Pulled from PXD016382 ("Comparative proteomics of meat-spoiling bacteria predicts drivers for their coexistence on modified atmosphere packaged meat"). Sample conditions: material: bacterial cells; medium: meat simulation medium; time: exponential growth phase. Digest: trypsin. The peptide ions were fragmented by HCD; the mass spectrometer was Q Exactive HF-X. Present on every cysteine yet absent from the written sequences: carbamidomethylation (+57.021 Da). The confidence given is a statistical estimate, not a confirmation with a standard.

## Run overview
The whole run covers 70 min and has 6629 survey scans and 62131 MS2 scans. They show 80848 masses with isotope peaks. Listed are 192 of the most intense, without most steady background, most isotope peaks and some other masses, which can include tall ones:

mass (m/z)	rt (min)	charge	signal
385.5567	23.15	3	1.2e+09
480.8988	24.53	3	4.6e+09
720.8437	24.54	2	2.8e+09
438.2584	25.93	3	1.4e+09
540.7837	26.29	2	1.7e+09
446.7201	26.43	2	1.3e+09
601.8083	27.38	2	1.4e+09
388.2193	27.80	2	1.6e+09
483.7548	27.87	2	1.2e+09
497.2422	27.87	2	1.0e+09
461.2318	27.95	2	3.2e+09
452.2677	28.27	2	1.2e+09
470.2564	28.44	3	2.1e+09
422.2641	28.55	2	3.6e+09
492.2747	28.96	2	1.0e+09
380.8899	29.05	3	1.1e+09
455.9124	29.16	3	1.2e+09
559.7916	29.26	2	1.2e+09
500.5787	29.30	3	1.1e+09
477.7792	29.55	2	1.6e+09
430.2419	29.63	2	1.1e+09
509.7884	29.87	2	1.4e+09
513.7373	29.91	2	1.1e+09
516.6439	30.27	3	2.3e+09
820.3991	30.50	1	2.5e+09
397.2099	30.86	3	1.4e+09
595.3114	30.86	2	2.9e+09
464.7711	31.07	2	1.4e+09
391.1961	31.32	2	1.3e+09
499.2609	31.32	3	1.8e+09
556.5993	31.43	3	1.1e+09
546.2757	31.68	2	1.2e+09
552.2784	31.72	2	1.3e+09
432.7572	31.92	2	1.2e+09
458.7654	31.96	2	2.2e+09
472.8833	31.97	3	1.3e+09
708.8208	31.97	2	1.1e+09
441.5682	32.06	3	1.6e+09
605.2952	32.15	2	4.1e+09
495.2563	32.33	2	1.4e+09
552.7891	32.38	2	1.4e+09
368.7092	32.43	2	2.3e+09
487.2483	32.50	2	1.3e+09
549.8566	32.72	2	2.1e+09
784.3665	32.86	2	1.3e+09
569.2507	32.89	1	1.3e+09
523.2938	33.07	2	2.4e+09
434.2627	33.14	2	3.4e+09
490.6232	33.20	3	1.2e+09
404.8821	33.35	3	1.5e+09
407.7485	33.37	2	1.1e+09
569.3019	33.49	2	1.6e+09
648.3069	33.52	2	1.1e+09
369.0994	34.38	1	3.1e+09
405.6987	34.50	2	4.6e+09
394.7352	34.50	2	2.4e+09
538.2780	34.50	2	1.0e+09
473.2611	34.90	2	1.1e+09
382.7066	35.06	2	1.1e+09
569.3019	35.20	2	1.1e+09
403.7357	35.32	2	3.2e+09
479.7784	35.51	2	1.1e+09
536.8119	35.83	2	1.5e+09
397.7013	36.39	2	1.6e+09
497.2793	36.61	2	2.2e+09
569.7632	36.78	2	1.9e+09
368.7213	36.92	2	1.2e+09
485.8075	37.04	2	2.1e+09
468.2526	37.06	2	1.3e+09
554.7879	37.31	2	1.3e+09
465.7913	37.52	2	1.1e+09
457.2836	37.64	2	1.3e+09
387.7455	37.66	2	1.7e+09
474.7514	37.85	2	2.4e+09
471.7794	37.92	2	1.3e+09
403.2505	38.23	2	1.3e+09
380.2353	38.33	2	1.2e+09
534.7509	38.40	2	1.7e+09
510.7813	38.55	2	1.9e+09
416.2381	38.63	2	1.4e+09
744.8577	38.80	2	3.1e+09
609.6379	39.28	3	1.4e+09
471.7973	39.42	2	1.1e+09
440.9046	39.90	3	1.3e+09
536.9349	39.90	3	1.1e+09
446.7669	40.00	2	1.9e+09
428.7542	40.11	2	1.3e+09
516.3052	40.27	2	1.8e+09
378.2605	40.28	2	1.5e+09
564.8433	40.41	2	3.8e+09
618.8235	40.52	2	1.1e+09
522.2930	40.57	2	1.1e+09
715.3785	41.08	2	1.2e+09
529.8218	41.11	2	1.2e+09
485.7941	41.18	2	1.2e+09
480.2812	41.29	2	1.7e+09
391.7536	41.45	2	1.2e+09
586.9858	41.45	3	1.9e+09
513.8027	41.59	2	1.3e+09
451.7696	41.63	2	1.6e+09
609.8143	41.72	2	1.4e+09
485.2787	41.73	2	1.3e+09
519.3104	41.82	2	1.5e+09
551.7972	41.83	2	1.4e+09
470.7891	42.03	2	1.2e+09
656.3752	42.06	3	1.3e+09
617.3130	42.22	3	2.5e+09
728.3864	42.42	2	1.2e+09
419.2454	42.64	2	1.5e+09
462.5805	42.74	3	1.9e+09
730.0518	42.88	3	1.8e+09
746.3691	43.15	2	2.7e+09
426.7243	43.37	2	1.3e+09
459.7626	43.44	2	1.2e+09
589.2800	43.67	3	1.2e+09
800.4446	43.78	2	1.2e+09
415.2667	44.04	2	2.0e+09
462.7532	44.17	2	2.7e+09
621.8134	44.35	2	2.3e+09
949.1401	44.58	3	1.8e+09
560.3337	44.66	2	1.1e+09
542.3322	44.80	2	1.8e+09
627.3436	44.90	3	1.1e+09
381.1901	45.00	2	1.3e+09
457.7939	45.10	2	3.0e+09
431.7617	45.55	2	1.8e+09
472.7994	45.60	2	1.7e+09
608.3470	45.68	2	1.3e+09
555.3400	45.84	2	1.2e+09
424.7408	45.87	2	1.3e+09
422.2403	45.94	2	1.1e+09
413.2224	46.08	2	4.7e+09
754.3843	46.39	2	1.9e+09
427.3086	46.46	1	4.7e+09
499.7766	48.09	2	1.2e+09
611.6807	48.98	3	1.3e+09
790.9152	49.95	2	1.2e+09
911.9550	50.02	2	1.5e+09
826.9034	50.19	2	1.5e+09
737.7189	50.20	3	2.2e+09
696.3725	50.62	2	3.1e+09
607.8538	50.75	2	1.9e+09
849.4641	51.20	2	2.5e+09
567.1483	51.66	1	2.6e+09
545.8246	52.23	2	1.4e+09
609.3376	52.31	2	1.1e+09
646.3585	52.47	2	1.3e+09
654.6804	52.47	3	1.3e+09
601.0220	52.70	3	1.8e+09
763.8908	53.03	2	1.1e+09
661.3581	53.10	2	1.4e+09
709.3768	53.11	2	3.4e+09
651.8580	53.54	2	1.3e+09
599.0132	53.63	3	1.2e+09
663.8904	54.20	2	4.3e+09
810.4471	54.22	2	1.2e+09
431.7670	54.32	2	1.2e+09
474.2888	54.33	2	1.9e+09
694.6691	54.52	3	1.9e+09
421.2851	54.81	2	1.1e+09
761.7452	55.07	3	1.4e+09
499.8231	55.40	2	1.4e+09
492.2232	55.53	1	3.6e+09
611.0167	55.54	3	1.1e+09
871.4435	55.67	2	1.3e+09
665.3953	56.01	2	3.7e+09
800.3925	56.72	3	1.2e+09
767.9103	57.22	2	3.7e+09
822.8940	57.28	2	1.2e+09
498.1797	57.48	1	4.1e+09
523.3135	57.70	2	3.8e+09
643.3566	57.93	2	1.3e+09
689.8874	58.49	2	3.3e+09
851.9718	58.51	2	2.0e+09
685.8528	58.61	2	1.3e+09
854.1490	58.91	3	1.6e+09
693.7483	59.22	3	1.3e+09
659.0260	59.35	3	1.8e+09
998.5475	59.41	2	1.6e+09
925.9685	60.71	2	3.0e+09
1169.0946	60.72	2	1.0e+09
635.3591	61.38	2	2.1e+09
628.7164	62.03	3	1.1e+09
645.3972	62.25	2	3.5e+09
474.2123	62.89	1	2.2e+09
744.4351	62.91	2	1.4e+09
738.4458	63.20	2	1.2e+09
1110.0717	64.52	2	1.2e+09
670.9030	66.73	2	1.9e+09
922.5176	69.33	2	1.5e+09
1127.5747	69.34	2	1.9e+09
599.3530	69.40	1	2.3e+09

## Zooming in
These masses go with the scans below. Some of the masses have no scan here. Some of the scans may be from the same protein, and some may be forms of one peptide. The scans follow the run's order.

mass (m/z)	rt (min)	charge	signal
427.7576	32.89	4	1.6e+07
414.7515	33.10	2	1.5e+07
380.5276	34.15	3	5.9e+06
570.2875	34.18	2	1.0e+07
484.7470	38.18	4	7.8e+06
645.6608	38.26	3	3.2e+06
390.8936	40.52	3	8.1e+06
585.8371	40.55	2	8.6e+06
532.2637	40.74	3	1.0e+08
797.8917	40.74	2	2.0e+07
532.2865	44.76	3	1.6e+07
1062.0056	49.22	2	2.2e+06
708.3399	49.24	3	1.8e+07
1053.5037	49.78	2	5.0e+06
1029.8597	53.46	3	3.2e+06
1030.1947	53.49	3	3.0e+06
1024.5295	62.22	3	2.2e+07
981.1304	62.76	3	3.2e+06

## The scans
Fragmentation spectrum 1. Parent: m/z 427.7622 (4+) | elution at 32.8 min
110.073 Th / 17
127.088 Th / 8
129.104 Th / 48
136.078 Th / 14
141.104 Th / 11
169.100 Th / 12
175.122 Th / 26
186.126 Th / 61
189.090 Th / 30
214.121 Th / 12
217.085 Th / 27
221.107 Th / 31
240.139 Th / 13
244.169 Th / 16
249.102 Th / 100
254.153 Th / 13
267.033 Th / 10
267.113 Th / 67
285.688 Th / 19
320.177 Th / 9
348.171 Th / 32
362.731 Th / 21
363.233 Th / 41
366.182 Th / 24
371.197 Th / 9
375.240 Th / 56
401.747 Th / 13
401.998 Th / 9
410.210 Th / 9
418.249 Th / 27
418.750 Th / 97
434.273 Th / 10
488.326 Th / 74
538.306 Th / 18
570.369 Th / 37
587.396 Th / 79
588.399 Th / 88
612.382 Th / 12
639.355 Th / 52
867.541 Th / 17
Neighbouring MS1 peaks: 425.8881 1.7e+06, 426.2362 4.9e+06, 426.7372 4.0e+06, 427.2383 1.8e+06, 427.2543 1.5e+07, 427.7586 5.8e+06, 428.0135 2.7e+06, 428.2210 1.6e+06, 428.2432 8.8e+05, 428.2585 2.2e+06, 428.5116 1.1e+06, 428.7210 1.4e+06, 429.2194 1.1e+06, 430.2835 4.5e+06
Top hit: NVGTIVEKPVTPTKPK
Chance of being right: 90%
Source protein: Peptidase (CNY62_04245, A0A1D2LLM6, Brochothrix thermosphacta)
Marked peaks:
129.10 y1-H2O
186.13 a2
214.12 b2
244.17 y2
285.69 y5 2+
434.27 y8 2+
570.37 y5
612.38 y11 2+
867.54 y8
Probable co-eluting peptide: EHVLSLR [z=2] - y1 175.12, b2 267.11, b3 366.18, y3 375.24, y4 488.33, y5 587.40

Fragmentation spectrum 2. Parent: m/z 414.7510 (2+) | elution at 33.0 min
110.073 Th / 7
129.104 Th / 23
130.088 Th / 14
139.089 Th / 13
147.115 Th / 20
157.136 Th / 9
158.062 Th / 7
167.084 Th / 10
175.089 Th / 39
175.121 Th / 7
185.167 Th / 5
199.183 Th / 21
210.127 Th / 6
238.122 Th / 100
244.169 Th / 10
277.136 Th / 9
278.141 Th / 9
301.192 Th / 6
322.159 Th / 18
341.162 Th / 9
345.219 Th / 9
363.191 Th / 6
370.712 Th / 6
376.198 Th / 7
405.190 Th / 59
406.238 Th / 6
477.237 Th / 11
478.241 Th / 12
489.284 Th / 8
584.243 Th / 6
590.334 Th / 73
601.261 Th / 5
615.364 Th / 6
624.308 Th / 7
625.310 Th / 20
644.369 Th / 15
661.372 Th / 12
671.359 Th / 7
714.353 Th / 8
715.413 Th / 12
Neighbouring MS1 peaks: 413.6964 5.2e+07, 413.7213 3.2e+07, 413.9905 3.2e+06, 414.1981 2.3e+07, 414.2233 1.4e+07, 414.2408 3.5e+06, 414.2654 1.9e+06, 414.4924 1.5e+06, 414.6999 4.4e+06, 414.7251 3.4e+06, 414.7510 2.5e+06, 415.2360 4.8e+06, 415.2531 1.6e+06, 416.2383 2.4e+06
Top hit: no reliable match

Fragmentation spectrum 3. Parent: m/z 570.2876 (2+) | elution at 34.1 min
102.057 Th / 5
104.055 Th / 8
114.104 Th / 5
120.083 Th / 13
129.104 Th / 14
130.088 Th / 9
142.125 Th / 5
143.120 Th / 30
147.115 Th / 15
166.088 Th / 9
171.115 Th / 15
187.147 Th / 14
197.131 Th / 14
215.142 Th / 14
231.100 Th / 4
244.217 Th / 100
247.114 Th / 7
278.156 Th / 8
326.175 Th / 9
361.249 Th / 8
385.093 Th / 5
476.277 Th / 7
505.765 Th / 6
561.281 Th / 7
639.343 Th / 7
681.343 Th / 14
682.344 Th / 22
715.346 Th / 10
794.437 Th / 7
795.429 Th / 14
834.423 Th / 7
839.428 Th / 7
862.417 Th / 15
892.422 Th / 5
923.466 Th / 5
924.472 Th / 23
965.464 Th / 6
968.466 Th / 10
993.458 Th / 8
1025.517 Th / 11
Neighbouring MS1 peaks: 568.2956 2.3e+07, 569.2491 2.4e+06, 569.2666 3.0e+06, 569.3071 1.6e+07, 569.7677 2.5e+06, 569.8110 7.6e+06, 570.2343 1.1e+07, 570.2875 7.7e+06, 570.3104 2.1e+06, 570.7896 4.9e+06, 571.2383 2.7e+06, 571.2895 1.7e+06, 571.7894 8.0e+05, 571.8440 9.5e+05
Top hit: ELRDSNFMK
Chance of being right: 99%
Source protein: Large ribosomal subunit protein uL14 (rplN, A0AAW9K0R5)
Marked peaks:
102.06 a1
104.06 imm. M
120.08 imm. F
129.10 y1-H2O
130.09 y1-NH3
147.12 y1
215.14 a2
278.16 y2
505.77 y8 2+
561.28 p-H2O 2+
715.35 b6
834.42 a7
862.42 b7
965.46 a8
993.46 b8

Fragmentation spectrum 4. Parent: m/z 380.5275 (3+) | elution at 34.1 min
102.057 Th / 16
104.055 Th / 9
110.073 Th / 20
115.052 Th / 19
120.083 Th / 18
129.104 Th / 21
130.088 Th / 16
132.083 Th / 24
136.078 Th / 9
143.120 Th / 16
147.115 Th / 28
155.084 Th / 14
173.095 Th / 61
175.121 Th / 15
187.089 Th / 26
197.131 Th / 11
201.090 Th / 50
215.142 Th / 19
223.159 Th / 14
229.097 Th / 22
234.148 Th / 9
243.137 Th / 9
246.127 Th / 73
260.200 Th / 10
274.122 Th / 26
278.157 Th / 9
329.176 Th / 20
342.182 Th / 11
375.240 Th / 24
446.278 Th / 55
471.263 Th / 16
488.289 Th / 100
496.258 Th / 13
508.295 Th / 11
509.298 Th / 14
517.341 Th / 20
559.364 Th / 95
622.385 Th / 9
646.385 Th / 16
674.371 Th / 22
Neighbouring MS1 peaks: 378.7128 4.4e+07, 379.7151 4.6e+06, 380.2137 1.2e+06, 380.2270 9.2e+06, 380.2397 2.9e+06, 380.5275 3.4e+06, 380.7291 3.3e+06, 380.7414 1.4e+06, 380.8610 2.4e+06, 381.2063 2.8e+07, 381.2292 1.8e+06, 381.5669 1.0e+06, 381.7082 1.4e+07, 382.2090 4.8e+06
Top hit: ELRDSNFMK
Chance of being right: 90%
Source protein: Large ribosomal subunit protein uL14 (rplN, A0AAW9K0R5)
Marked peaks:
102.06 a1
104.06 imm. M
120.08 imm. F
130.09 y1-NH3
147.12 y1
215.14 a2
243.14 b2
278.16 y2
496.26 b4-H2O

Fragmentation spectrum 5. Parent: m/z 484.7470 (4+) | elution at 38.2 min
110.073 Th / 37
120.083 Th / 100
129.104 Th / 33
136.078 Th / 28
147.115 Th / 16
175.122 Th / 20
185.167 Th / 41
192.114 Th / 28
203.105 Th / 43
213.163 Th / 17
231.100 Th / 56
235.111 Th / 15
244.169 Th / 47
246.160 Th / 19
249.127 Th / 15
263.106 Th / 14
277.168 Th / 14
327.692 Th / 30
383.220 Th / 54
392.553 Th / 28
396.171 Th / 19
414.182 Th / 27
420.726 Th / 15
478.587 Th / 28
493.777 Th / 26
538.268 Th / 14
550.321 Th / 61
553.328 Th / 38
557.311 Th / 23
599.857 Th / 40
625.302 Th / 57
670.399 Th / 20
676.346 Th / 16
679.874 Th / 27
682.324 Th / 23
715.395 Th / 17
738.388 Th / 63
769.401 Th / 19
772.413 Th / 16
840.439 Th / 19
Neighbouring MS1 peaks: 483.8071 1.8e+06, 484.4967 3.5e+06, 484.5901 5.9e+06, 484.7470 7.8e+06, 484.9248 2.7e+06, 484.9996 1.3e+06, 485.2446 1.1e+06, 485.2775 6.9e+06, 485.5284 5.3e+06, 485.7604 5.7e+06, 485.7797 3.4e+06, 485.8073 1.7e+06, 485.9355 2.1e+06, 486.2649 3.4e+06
Top hit: FDENACVIIRDDKSPR at M+1
Chance of being right: 99%
Source protein: Large ribosomal subunit protein uL14 (rplN, A0AAW9K0R5)
Marked peaks:
120.08 imm. F
175.12 y1
235.11 a2
263.11 b2
493.78 y8 2+
550.32 y9 2+
599.86 y10 2+
679.87 y11 2+
715.40 y12 2+
772.41 y13 2+

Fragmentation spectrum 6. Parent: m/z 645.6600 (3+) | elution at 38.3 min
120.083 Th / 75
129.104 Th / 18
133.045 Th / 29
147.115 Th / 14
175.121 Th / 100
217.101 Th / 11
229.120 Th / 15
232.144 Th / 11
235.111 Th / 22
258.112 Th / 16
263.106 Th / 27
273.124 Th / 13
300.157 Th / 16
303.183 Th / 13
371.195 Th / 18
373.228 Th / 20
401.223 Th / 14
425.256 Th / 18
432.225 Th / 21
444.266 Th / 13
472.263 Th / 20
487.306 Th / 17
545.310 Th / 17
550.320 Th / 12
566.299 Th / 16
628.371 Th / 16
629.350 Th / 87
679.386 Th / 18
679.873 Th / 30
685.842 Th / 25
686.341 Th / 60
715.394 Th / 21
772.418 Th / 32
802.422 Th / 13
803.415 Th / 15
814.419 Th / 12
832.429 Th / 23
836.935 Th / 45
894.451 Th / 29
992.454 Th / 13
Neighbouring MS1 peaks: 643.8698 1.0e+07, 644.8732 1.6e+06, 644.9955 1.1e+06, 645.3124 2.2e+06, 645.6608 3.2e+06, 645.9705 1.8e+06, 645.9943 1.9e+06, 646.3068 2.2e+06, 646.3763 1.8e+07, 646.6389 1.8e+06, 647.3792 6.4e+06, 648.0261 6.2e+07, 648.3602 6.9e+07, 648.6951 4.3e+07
Top hit: FDENACVIIRDDKSPR
Chance of being right: 99%
Source protein: Large ribosomal subunit protein uL14 (rplN, A0AAW9K0R5)
Marked peaks:
120.08 imm. F
133.05 imm. C(cam)
175.12 y1
235.11 a2
263.11 b2
487.31 y4
550.32 y9 2+
679.87 y11 2+
715.39 y12 2+
772.42 y13 2+
836.94 y14 2+
894.45 y15 2+

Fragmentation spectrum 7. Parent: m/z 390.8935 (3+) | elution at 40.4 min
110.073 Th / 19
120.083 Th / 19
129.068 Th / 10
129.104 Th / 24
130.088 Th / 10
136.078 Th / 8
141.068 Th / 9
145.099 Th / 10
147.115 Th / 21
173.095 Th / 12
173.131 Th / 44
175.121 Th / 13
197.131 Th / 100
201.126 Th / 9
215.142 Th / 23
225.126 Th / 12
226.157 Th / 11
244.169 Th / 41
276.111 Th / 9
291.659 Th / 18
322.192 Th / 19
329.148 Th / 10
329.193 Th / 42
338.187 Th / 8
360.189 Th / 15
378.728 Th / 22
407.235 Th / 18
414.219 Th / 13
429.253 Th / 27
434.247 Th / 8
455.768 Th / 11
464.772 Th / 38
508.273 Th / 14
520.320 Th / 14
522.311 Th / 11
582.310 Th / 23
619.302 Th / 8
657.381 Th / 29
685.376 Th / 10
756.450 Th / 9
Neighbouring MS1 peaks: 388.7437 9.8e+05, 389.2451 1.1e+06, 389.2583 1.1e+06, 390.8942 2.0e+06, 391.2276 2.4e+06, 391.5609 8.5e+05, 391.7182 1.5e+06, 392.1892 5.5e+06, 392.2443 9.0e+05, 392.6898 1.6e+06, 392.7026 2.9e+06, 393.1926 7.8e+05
Top hit: ELATVHLYPK
Chance of being right: 99%
Source protein: Peptidase (CNY62_04245, A0A1D2LLM6, Brochothrix thermosphacta)
Marked peaks:
110.07 imm. H
129.10 y1-H2O
130.09 y1-NH3
136.08 imm. Y
145.10 internal AT-CO
147.12 y1
173.10 internal AT
173.13 internal TV-CO
201.13 internal TV
215.14 a2
225.13 b2-H2O
226.16 y2-H2O
244.17 y2
329.19 y5 2+
338.19 internal TVH
378.73 y6 2+
407.24 y3
414.22 internal HLY
429.25 y7 2+
455.77 y8-H2O 2+
464.77 y8 2+
520.32 y4
657.38 y5
756.45 y6

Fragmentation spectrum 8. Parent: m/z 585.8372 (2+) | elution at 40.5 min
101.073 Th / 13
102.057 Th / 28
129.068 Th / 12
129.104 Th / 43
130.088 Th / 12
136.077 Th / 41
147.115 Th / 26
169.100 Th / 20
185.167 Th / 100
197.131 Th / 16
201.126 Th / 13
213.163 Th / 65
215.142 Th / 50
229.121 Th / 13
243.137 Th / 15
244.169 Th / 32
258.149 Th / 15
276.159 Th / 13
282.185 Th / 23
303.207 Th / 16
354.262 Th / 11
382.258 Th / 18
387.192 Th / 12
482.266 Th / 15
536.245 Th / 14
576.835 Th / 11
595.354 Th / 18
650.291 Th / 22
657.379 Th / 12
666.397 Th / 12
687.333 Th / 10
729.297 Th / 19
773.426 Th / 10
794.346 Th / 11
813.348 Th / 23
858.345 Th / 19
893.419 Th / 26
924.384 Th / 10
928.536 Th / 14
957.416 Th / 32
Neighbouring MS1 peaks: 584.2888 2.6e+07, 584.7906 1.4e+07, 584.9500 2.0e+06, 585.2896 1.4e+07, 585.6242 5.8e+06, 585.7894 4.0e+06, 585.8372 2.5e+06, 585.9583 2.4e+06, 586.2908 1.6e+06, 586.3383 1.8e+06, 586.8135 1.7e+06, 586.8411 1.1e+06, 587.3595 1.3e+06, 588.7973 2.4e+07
Same neutral mass as scan 7, in a different charge state and at about the same time. Shared peaks include that scan's y1, y2 and y5.
Top hit: ELATVHLYPK
Chance of being right: 90%
Source protein: Peptidase (CNY62_04245, A0A1D2LLM6, Brochothrix thermosphacta)
Marked peaks:
102.06 a1
129.10 y1-H2O
130.09 y1-NH3
136.08 imm. Y
147.12 y1
215.14 a2
243.14 b2
244.17 y2
576.84 p-H2O 2+
657.38 y5
928.54 y8

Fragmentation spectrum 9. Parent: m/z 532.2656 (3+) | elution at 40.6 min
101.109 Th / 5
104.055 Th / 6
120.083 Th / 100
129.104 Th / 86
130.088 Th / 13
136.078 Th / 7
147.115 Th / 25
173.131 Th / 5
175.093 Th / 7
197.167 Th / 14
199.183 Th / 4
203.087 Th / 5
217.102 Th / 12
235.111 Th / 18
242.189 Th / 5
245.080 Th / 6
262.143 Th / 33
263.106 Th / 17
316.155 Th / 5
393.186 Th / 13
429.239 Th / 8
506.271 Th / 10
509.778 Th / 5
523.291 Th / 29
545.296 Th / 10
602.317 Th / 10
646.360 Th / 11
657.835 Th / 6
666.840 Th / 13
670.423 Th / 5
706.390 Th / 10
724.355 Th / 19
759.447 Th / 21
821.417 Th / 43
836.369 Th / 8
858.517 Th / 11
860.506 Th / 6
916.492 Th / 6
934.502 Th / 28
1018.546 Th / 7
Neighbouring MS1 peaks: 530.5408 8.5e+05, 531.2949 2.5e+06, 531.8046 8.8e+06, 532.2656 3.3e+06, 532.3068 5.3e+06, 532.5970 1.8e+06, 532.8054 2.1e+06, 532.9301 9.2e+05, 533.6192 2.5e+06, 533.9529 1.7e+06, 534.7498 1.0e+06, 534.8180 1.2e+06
Against scan 6, this peptide measures about 340.18 Da lighter. Shared peaks include that scan's b2. Moved by the same mass, divided by the ion's charge: scan 6's y11 2+ to 509.78 (y8 2+ here), y12 2+ to 545.30 (y9 2+ here), y13 2+ to 602.32 (y10 2+ here), y14 2+ to 666.84 (y11 2+ here), y15 2+ to 724.36 (y12 2+ here).
Top hit: FDENACVIIRDDK
Chance of being right: 99%
Source protein: Large ribosomal subunit protein uL14 (rplN, A0AAW9K0R5)
Marked peaks:
101.11 imm. K
120.08 imm. F
129.10 y1-H2O
130.09 y1-NH3
147.12 y1
235.11 a2
245.08 internal DE
262.14 y2
263.11 b2
509.78 y8 2+
545.30 y9 2+
602.32 y10 2+
646.36 y5
657.84 y11-H2O 2+
666.84 y11 2+
724.36 y12 2+
759.45 y6
858.52 y7
1018.55 y8
Probable co-eluting peptide: KIDSILMDK [z=2] - b2 242.19, y3 393.19, y4 506.27, b6 670.42, y6 706.39, y7 821.42, b8 916.49, y8 934.50

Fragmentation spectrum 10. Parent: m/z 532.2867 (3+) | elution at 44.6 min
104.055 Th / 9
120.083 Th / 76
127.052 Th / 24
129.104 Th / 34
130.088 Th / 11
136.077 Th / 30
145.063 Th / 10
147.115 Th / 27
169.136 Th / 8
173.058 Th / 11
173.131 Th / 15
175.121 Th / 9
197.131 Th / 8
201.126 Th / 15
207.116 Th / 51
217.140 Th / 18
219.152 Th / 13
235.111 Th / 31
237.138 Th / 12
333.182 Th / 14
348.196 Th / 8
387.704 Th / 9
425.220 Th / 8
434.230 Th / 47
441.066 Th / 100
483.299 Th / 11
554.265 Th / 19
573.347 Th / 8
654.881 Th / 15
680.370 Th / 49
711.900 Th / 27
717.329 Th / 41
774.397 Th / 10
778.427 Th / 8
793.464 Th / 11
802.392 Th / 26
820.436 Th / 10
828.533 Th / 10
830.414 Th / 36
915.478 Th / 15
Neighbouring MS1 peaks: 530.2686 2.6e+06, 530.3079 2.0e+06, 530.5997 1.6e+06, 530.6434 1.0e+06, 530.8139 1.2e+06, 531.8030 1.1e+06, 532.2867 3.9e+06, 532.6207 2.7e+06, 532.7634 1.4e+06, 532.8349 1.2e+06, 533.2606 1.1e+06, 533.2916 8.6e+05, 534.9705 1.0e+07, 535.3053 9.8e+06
Top hit: GDNYRPVIFVTGEK
Chance of being right: 99%
Source protein: Peptide methionine sulfoxide reductase MsrA (msrA, A0AAW9KA66)
Marked peaks:
120.08 imm. F
129.10 y1-H2O
130.09 y1-NH3
136.08 imm. Y
145.06 a2
147.12 y1
169.14 internal PV-CO
173.06 b2
173.13 internal VT-CO
197.13 internal PV
201.13 internal VT
333.18 y3
348.20 internal FVT
434.23 y4
573.35 y10 2+
654.88 y11 2+
680.37 y6
711.90 y12 2+
774.40 a7
793.46 y7
802.39 b7
915.48 b8

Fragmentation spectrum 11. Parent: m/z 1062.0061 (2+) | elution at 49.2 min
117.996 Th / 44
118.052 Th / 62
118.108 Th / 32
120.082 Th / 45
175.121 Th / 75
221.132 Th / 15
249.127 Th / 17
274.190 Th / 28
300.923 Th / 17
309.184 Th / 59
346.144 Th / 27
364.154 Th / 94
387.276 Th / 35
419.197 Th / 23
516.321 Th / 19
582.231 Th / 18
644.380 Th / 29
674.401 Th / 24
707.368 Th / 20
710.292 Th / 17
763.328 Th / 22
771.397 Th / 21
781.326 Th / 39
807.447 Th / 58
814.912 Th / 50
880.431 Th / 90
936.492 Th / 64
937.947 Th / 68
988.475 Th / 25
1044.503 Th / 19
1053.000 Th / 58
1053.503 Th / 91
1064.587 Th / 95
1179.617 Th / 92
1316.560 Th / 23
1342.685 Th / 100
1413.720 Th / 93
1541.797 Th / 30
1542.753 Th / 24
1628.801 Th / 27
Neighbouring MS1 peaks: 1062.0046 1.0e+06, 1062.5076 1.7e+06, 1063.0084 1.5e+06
Top hit: FTDMSQAYDKEYQEIVR
Chance of being right: 99%
Source protein: Purine nucleoside phosphorylase (RAK27_09320, A0AAW9K623)
Marked peaks:
120.08 imm. F
175.12 y1
221.13 a2
249.13 b2
274.19 y2
346.14 b3-H2O
364.15 b3
387.28 y3
516.32 y4
582.23 b5
644.38 y5
707.37 y11 2+
710.29 b6
771.40 y12 2+
781.33 b7
807.45 y6
814.91 y13 2+
880.43 y14 2+
936.49 y7
937.95 y15 2+
988.48 y16 2+
1053.00 p-H2O 2+
1053.50 p-NH3 2+
1064.59 y8
1179.62 y9
1316.56 b11
1342.69 y10
1413.72 y11
1628.80 y13

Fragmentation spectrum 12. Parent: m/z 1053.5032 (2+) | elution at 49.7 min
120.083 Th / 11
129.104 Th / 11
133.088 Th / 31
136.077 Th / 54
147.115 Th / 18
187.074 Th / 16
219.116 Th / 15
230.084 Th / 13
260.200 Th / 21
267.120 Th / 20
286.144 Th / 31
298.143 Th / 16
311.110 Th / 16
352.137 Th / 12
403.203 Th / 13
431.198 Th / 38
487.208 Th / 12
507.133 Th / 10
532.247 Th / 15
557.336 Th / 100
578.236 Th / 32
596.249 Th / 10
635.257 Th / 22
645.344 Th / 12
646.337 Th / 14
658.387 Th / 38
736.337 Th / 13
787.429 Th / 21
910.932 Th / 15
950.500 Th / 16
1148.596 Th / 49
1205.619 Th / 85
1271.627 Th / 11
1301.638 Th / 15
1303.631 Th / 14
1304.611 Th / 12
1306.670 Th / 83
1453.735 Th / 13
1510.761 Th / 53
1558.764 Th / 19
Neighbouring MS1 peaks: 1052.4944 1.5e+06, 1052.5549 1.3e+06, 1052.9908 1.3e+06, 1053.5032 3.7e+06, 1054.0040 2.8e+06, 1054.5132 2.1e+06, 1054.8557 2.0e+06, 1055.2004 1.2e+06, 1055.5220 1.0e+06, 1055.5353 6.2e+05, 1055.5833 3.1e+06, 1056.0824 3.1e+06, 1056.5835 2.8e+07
Top hit: EGVYM[+15.9949]GFTGPTYETPAEIK
Chance of being right: 99%
Source protein: Purine nucleoside phosphorylase (RAK27_09320, A0AAW9K623)
Marked peaks:
120.08 imm. F
129.10 y1-H2O
136.08 imm. Y
147.12 y1
187.07 b2
260.20 y2
286.14 b3
298.14 internal PAE
311.11 internal YM[+15.9949]
352.14 internal M[+15.9949]GF
403.20 internal FTGP
431.20 b4-H2O
532.25 b5-CH4SO
557.34 y5
578.24 b5-H2O
596.25 b5
635.26 b6-H2O
658.39 y6
736.34 b7-CH4SO
787.43 y7
910.93 y16 2+
950.50 y8
1148.60 y10
1205.62 y11
1306.67 y12
1453.74 y13
1510.76 y14

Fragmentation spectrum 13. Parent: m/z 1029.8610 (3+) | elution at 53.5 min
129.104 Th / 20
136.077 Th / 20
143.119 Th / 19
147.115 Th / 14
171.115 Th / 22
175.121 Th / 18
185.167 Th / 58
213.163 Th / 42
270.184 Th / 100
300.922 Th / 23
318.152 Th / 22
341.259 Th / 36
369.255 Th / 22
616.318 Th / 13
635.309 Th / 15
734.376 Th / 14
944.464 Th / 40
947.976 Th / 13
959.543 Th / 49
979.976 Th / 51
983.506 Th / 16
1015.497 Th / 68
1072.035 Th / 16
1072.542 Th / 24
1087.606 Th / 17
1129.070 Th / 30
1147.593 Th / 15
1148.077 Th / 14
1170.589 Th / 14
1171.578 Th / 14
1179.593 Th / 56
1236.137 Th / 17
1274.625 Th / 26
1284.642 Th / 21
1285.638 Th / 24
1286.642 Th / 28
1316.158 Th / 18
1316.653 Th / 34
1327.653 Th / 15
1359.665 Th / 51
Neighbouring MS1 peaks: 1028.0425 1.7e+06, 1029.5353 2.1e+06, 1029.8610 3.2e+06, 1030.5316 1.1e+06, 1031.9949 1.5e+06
Top hit: VIGVSCITNLAAGM[+15.9949]QASLNHAEVVETTER at M+1
Chance of being right: 99%
Source protein: Purine nucleoside phosphorylase (RAK27_09320, A0AAW9K623)
Marked peaks:
143.12 internal IG-CO
171.12 internal IG
175.12 y1
185.17 a2
213.16 b2
270.18 b3
341.26 a4
369.26 b4
616.32 b6
635.31 y5
734.38 y6
944.46 y17 2+
947.98 y18-CH4SO 2+
979.98 y18 2+
1015.50 y19 2+
1072.04 y20 2+
1072.54 y20 2+ isotope
1129.07 y21 2+
1147.59 y22-CH4SO 2+
1170.59 y10
1179.59 y22 2+
1236.14 y23 2+
1284.64 y11
1285.64 y11 isotope
1286.64 y11 2nd isotope
1316.16 y24 2+
1316.65 y24 2+ isotope
1359.67 y25 2+

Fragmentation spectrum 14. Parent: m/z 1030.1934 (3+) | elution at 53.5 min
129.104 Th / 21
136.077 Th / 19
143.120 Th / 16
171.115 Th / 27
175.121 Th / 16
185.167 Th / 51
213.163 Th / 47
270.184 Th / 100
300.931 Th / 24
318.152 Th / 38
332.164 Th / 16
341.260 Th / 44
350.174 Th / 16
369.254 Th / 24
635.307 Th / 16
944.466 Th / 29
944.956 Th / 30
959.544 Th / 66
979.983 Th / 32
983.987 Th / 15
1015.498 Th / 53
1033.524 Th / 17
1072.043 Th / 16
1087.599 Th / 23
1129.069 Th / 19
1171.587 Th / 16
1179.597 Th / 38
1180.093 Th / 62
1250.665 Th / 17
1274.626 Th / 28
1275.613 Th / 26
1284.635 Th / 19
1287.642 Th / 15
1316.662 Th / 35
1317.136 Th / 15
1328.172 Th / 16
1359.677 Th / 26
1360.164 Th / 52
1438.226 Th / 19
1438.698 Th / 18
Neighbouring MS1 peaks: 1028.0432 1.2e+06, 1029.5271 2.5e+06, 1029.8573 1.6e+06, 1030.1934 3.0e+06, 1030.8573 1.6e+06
Top hit: VIGVSCITNLAAGM[+15.9949]QASLNHAEVVETTER at M+2
Chance of being right: 80%
Other possibilities: VIGVSCITN[+0.9840]LAAGM[+15.9949]QASLNHAEVVETTER at M+1, 10%
A deamidated peptide is hard to tell from a heavier isotope of the unmodified one.
Source protein: Purine nucleoside phosphorylase (RAK27_09320, A0AAW9K623)
Marked peaks (best match):
143.12 internal IG-CO
171.12 internal IG
175.12 y1
185.17 a2
213.16 b2
270.18 b3
341.26 a4
369.25 b4
635.31 y5
944.47 y17 2+
979.98 y18 2+
1015.50 y19 2+
1033.52 y9
1072.04 y20 2+
1129.07 y21 2+
1179.60 y22 2+
1180.09 y22 2+ isotope
1284.64 y11

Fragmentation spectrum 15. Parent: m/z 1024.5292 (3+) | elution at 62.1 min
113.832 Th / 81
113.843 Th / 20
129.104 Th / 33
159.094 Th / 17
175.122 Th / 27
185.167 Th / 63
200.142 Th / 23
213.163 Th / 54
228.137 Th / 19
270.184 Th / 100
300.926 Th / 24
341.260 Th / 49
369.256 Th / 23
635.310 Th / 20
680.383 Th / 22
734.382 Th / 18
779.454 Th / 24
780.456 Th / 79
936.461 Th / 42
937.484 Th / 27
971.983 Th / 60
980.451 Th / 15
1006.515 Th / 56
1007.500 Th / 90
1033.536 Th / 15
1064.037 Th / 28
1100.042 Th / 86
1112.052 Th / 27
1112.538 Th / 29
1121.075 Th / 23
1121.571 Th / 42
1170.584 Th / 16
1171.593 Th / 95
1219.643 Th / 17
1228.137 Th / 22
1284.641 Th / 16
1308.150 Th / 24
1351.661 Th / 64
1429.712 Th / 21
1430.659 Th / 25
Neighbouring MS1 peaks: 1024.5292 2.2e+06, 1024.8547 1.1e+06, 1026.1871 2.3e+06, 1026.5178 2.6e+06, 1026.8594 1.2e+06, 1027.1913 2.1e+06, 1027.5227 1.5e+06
Top hit: VIGVSCITNLAAGMQASLNHAEVVETTER at M+1
Chance of being right: 99%
Source protein: Purine nucleoside phosphorylase (RAK27_09320, A0AAW9K623)
Marked peaks:
175.12 y1
185.17 a2
200.14 internal NL-CO
213.16 b2
228.14 internal NL
270.18 b3
341.26 a4
369.26 b4
635.31 y5
734.38 y6
936.46 y17 2+
971.98 y18 2+
1007.50 y19 2+
1033.54 y9
1064.04 y20 2+
1112.05 y21-H2O 2+
1121.08 y21 2+
1121.57 y21 2+ isotope
1170.58 y10
1171.59 y22 2+
1228.14 y23 2+
1284.64 y11
1308.15 y24 2+
1351.66 y25 2+
1429.71 y27 2+

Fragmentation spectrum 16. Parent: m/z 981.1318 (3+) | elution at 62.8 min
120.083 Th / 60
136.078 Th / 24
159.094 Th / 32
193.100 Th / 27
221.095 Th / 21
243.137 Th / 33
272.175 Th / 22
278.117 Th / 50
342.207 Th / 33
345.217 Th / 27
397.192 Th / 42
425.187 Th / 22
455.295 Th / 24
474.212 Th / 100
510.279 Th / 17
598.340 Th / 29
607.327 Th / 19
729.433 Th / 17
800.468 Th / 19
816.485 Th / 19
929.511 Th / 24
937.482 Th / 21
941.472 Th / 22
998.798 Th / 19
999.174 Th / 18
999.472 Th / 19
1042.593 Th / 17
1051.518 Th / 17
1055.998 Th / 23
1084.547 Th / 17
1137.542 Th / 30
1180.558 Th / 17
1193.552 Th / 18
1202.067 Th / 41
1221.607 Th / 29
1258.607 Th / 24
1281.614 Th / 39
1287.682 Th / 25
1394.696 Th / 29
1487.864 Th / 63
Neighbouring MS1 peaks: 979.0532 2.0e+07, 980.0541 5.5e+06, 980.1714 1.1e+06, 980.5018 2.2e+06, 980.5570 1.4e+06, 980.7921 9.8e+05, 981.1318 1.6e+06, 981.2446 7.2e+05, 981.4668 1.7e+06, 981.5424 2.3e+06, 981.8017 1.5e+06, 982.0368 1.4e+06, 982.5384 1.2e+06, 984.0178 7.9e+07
Top hit: GYGFIEYNDGEDLFVHFTGIEGEGFK at M+1
Chance of being right: 90%
Source protein: Cold shock domain-containing protein (RAK27_17735, A0AAW9K3Z0)
Marked peaks:
120.08 imm. F
136.08 imm. Y
193.10 a2
221.10 b2
278.12 b3
397.19 a4
425.19 b4
937.48 y9
941.47 y17 2+
1056.00 y19 2+
1084.55 y10
1137.54 y20 2+
1193.55 b21-H2O 2+
1202.07 y21 2+
1221.61 y11
1258.61 y22 2+

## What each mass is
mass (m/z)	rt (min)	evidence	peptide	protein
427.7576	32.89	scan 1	NVGTIVEKPVTPTKPK	Peptidase (A0A1D2LLM6)
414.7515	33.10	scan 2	not assigned	-
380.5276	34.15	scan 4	ELRDSNFMK	rplN
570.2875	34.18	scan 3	ELRDSNFMK	rplN
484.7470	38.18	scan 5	FDENACVIIRDDKSPR at M+1	rplN
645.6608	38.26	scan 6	FDENACVIIRDDKSPR	rplN
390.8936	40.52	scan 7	ELATVHLYPK	Peptidase (A0A1D2LLM6)
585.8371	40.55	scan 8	ELATVHLYPK	Peptidase (A0A1D2LLM6)
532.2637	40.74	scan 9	FDENACVIIRDDK	rplN
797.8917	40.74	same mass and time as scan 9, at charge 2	FDENACVIIRDDK	rplN
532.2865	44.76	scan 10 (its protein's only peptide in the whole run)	GDNYRPVIFVTGEK	msrA (rests on one peptide)
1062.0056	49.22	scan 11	FTDMSQAYDKEYQEIVR	Purine nucleoside phosphorylase (A0AAW9K623)
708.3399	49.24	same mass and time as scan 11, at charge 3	FTDMSQAYDKEYQEIVR	Purine nucleoside phosphorylase (A0AAW9K623)
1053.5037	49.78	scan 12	EGVYM[+15.9949]GFTGPTYETPAEIK	Purine nucleoside phosphorylase (A0AAW9K623)
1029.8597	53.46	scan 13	VIGVSCITNLAAGM[+15.9949]QASLNHAEVVETTER at M+1	Purine nucleoside phosphorylase (A0AAW9K623)
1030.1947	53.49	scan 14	VIGVSCITNLAAGM[+15.9949]QASLNHAEVVETTER at M+2 (uncertain)	Purine nucleoside phosphorylase (A0AAW9K623)
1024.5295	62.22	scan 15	VIGVSCITNLAAGMQASLNHAEVVETTER at M+1	Purine nucleoside phosphorylase (A0AAW9K623)
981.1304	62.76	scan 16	GYGFIEYNDGEDLFVHFTGIEGEGFK at M+1	Cold shock domain-containing protein (A0AAW9K3Z0)

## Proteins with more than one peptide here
- Scans 1, 7 and 8: 2 peptides of Peptidase (CNY62_04245, A0A1D2LLM6, Brochothrix thermosphacta). These scans cover residues 176-201 of its 243 residues.
- Scans 3, 4, 5, 6 and 9: 3 peptides of Large ribosomal subunit protein uL14 (rplN, A0AAW9K0R5). These scans cover residues 79-94 and 105-113 of its 122 residues.
- Scans 11, 12, 13, 14 and 15: 3 peptides of Purine nucleoside phosphorylase (RAK27_09320, A0AAW9K623). These scans cover residues 154-170, 182-200 and 228-256 of its 272 residues.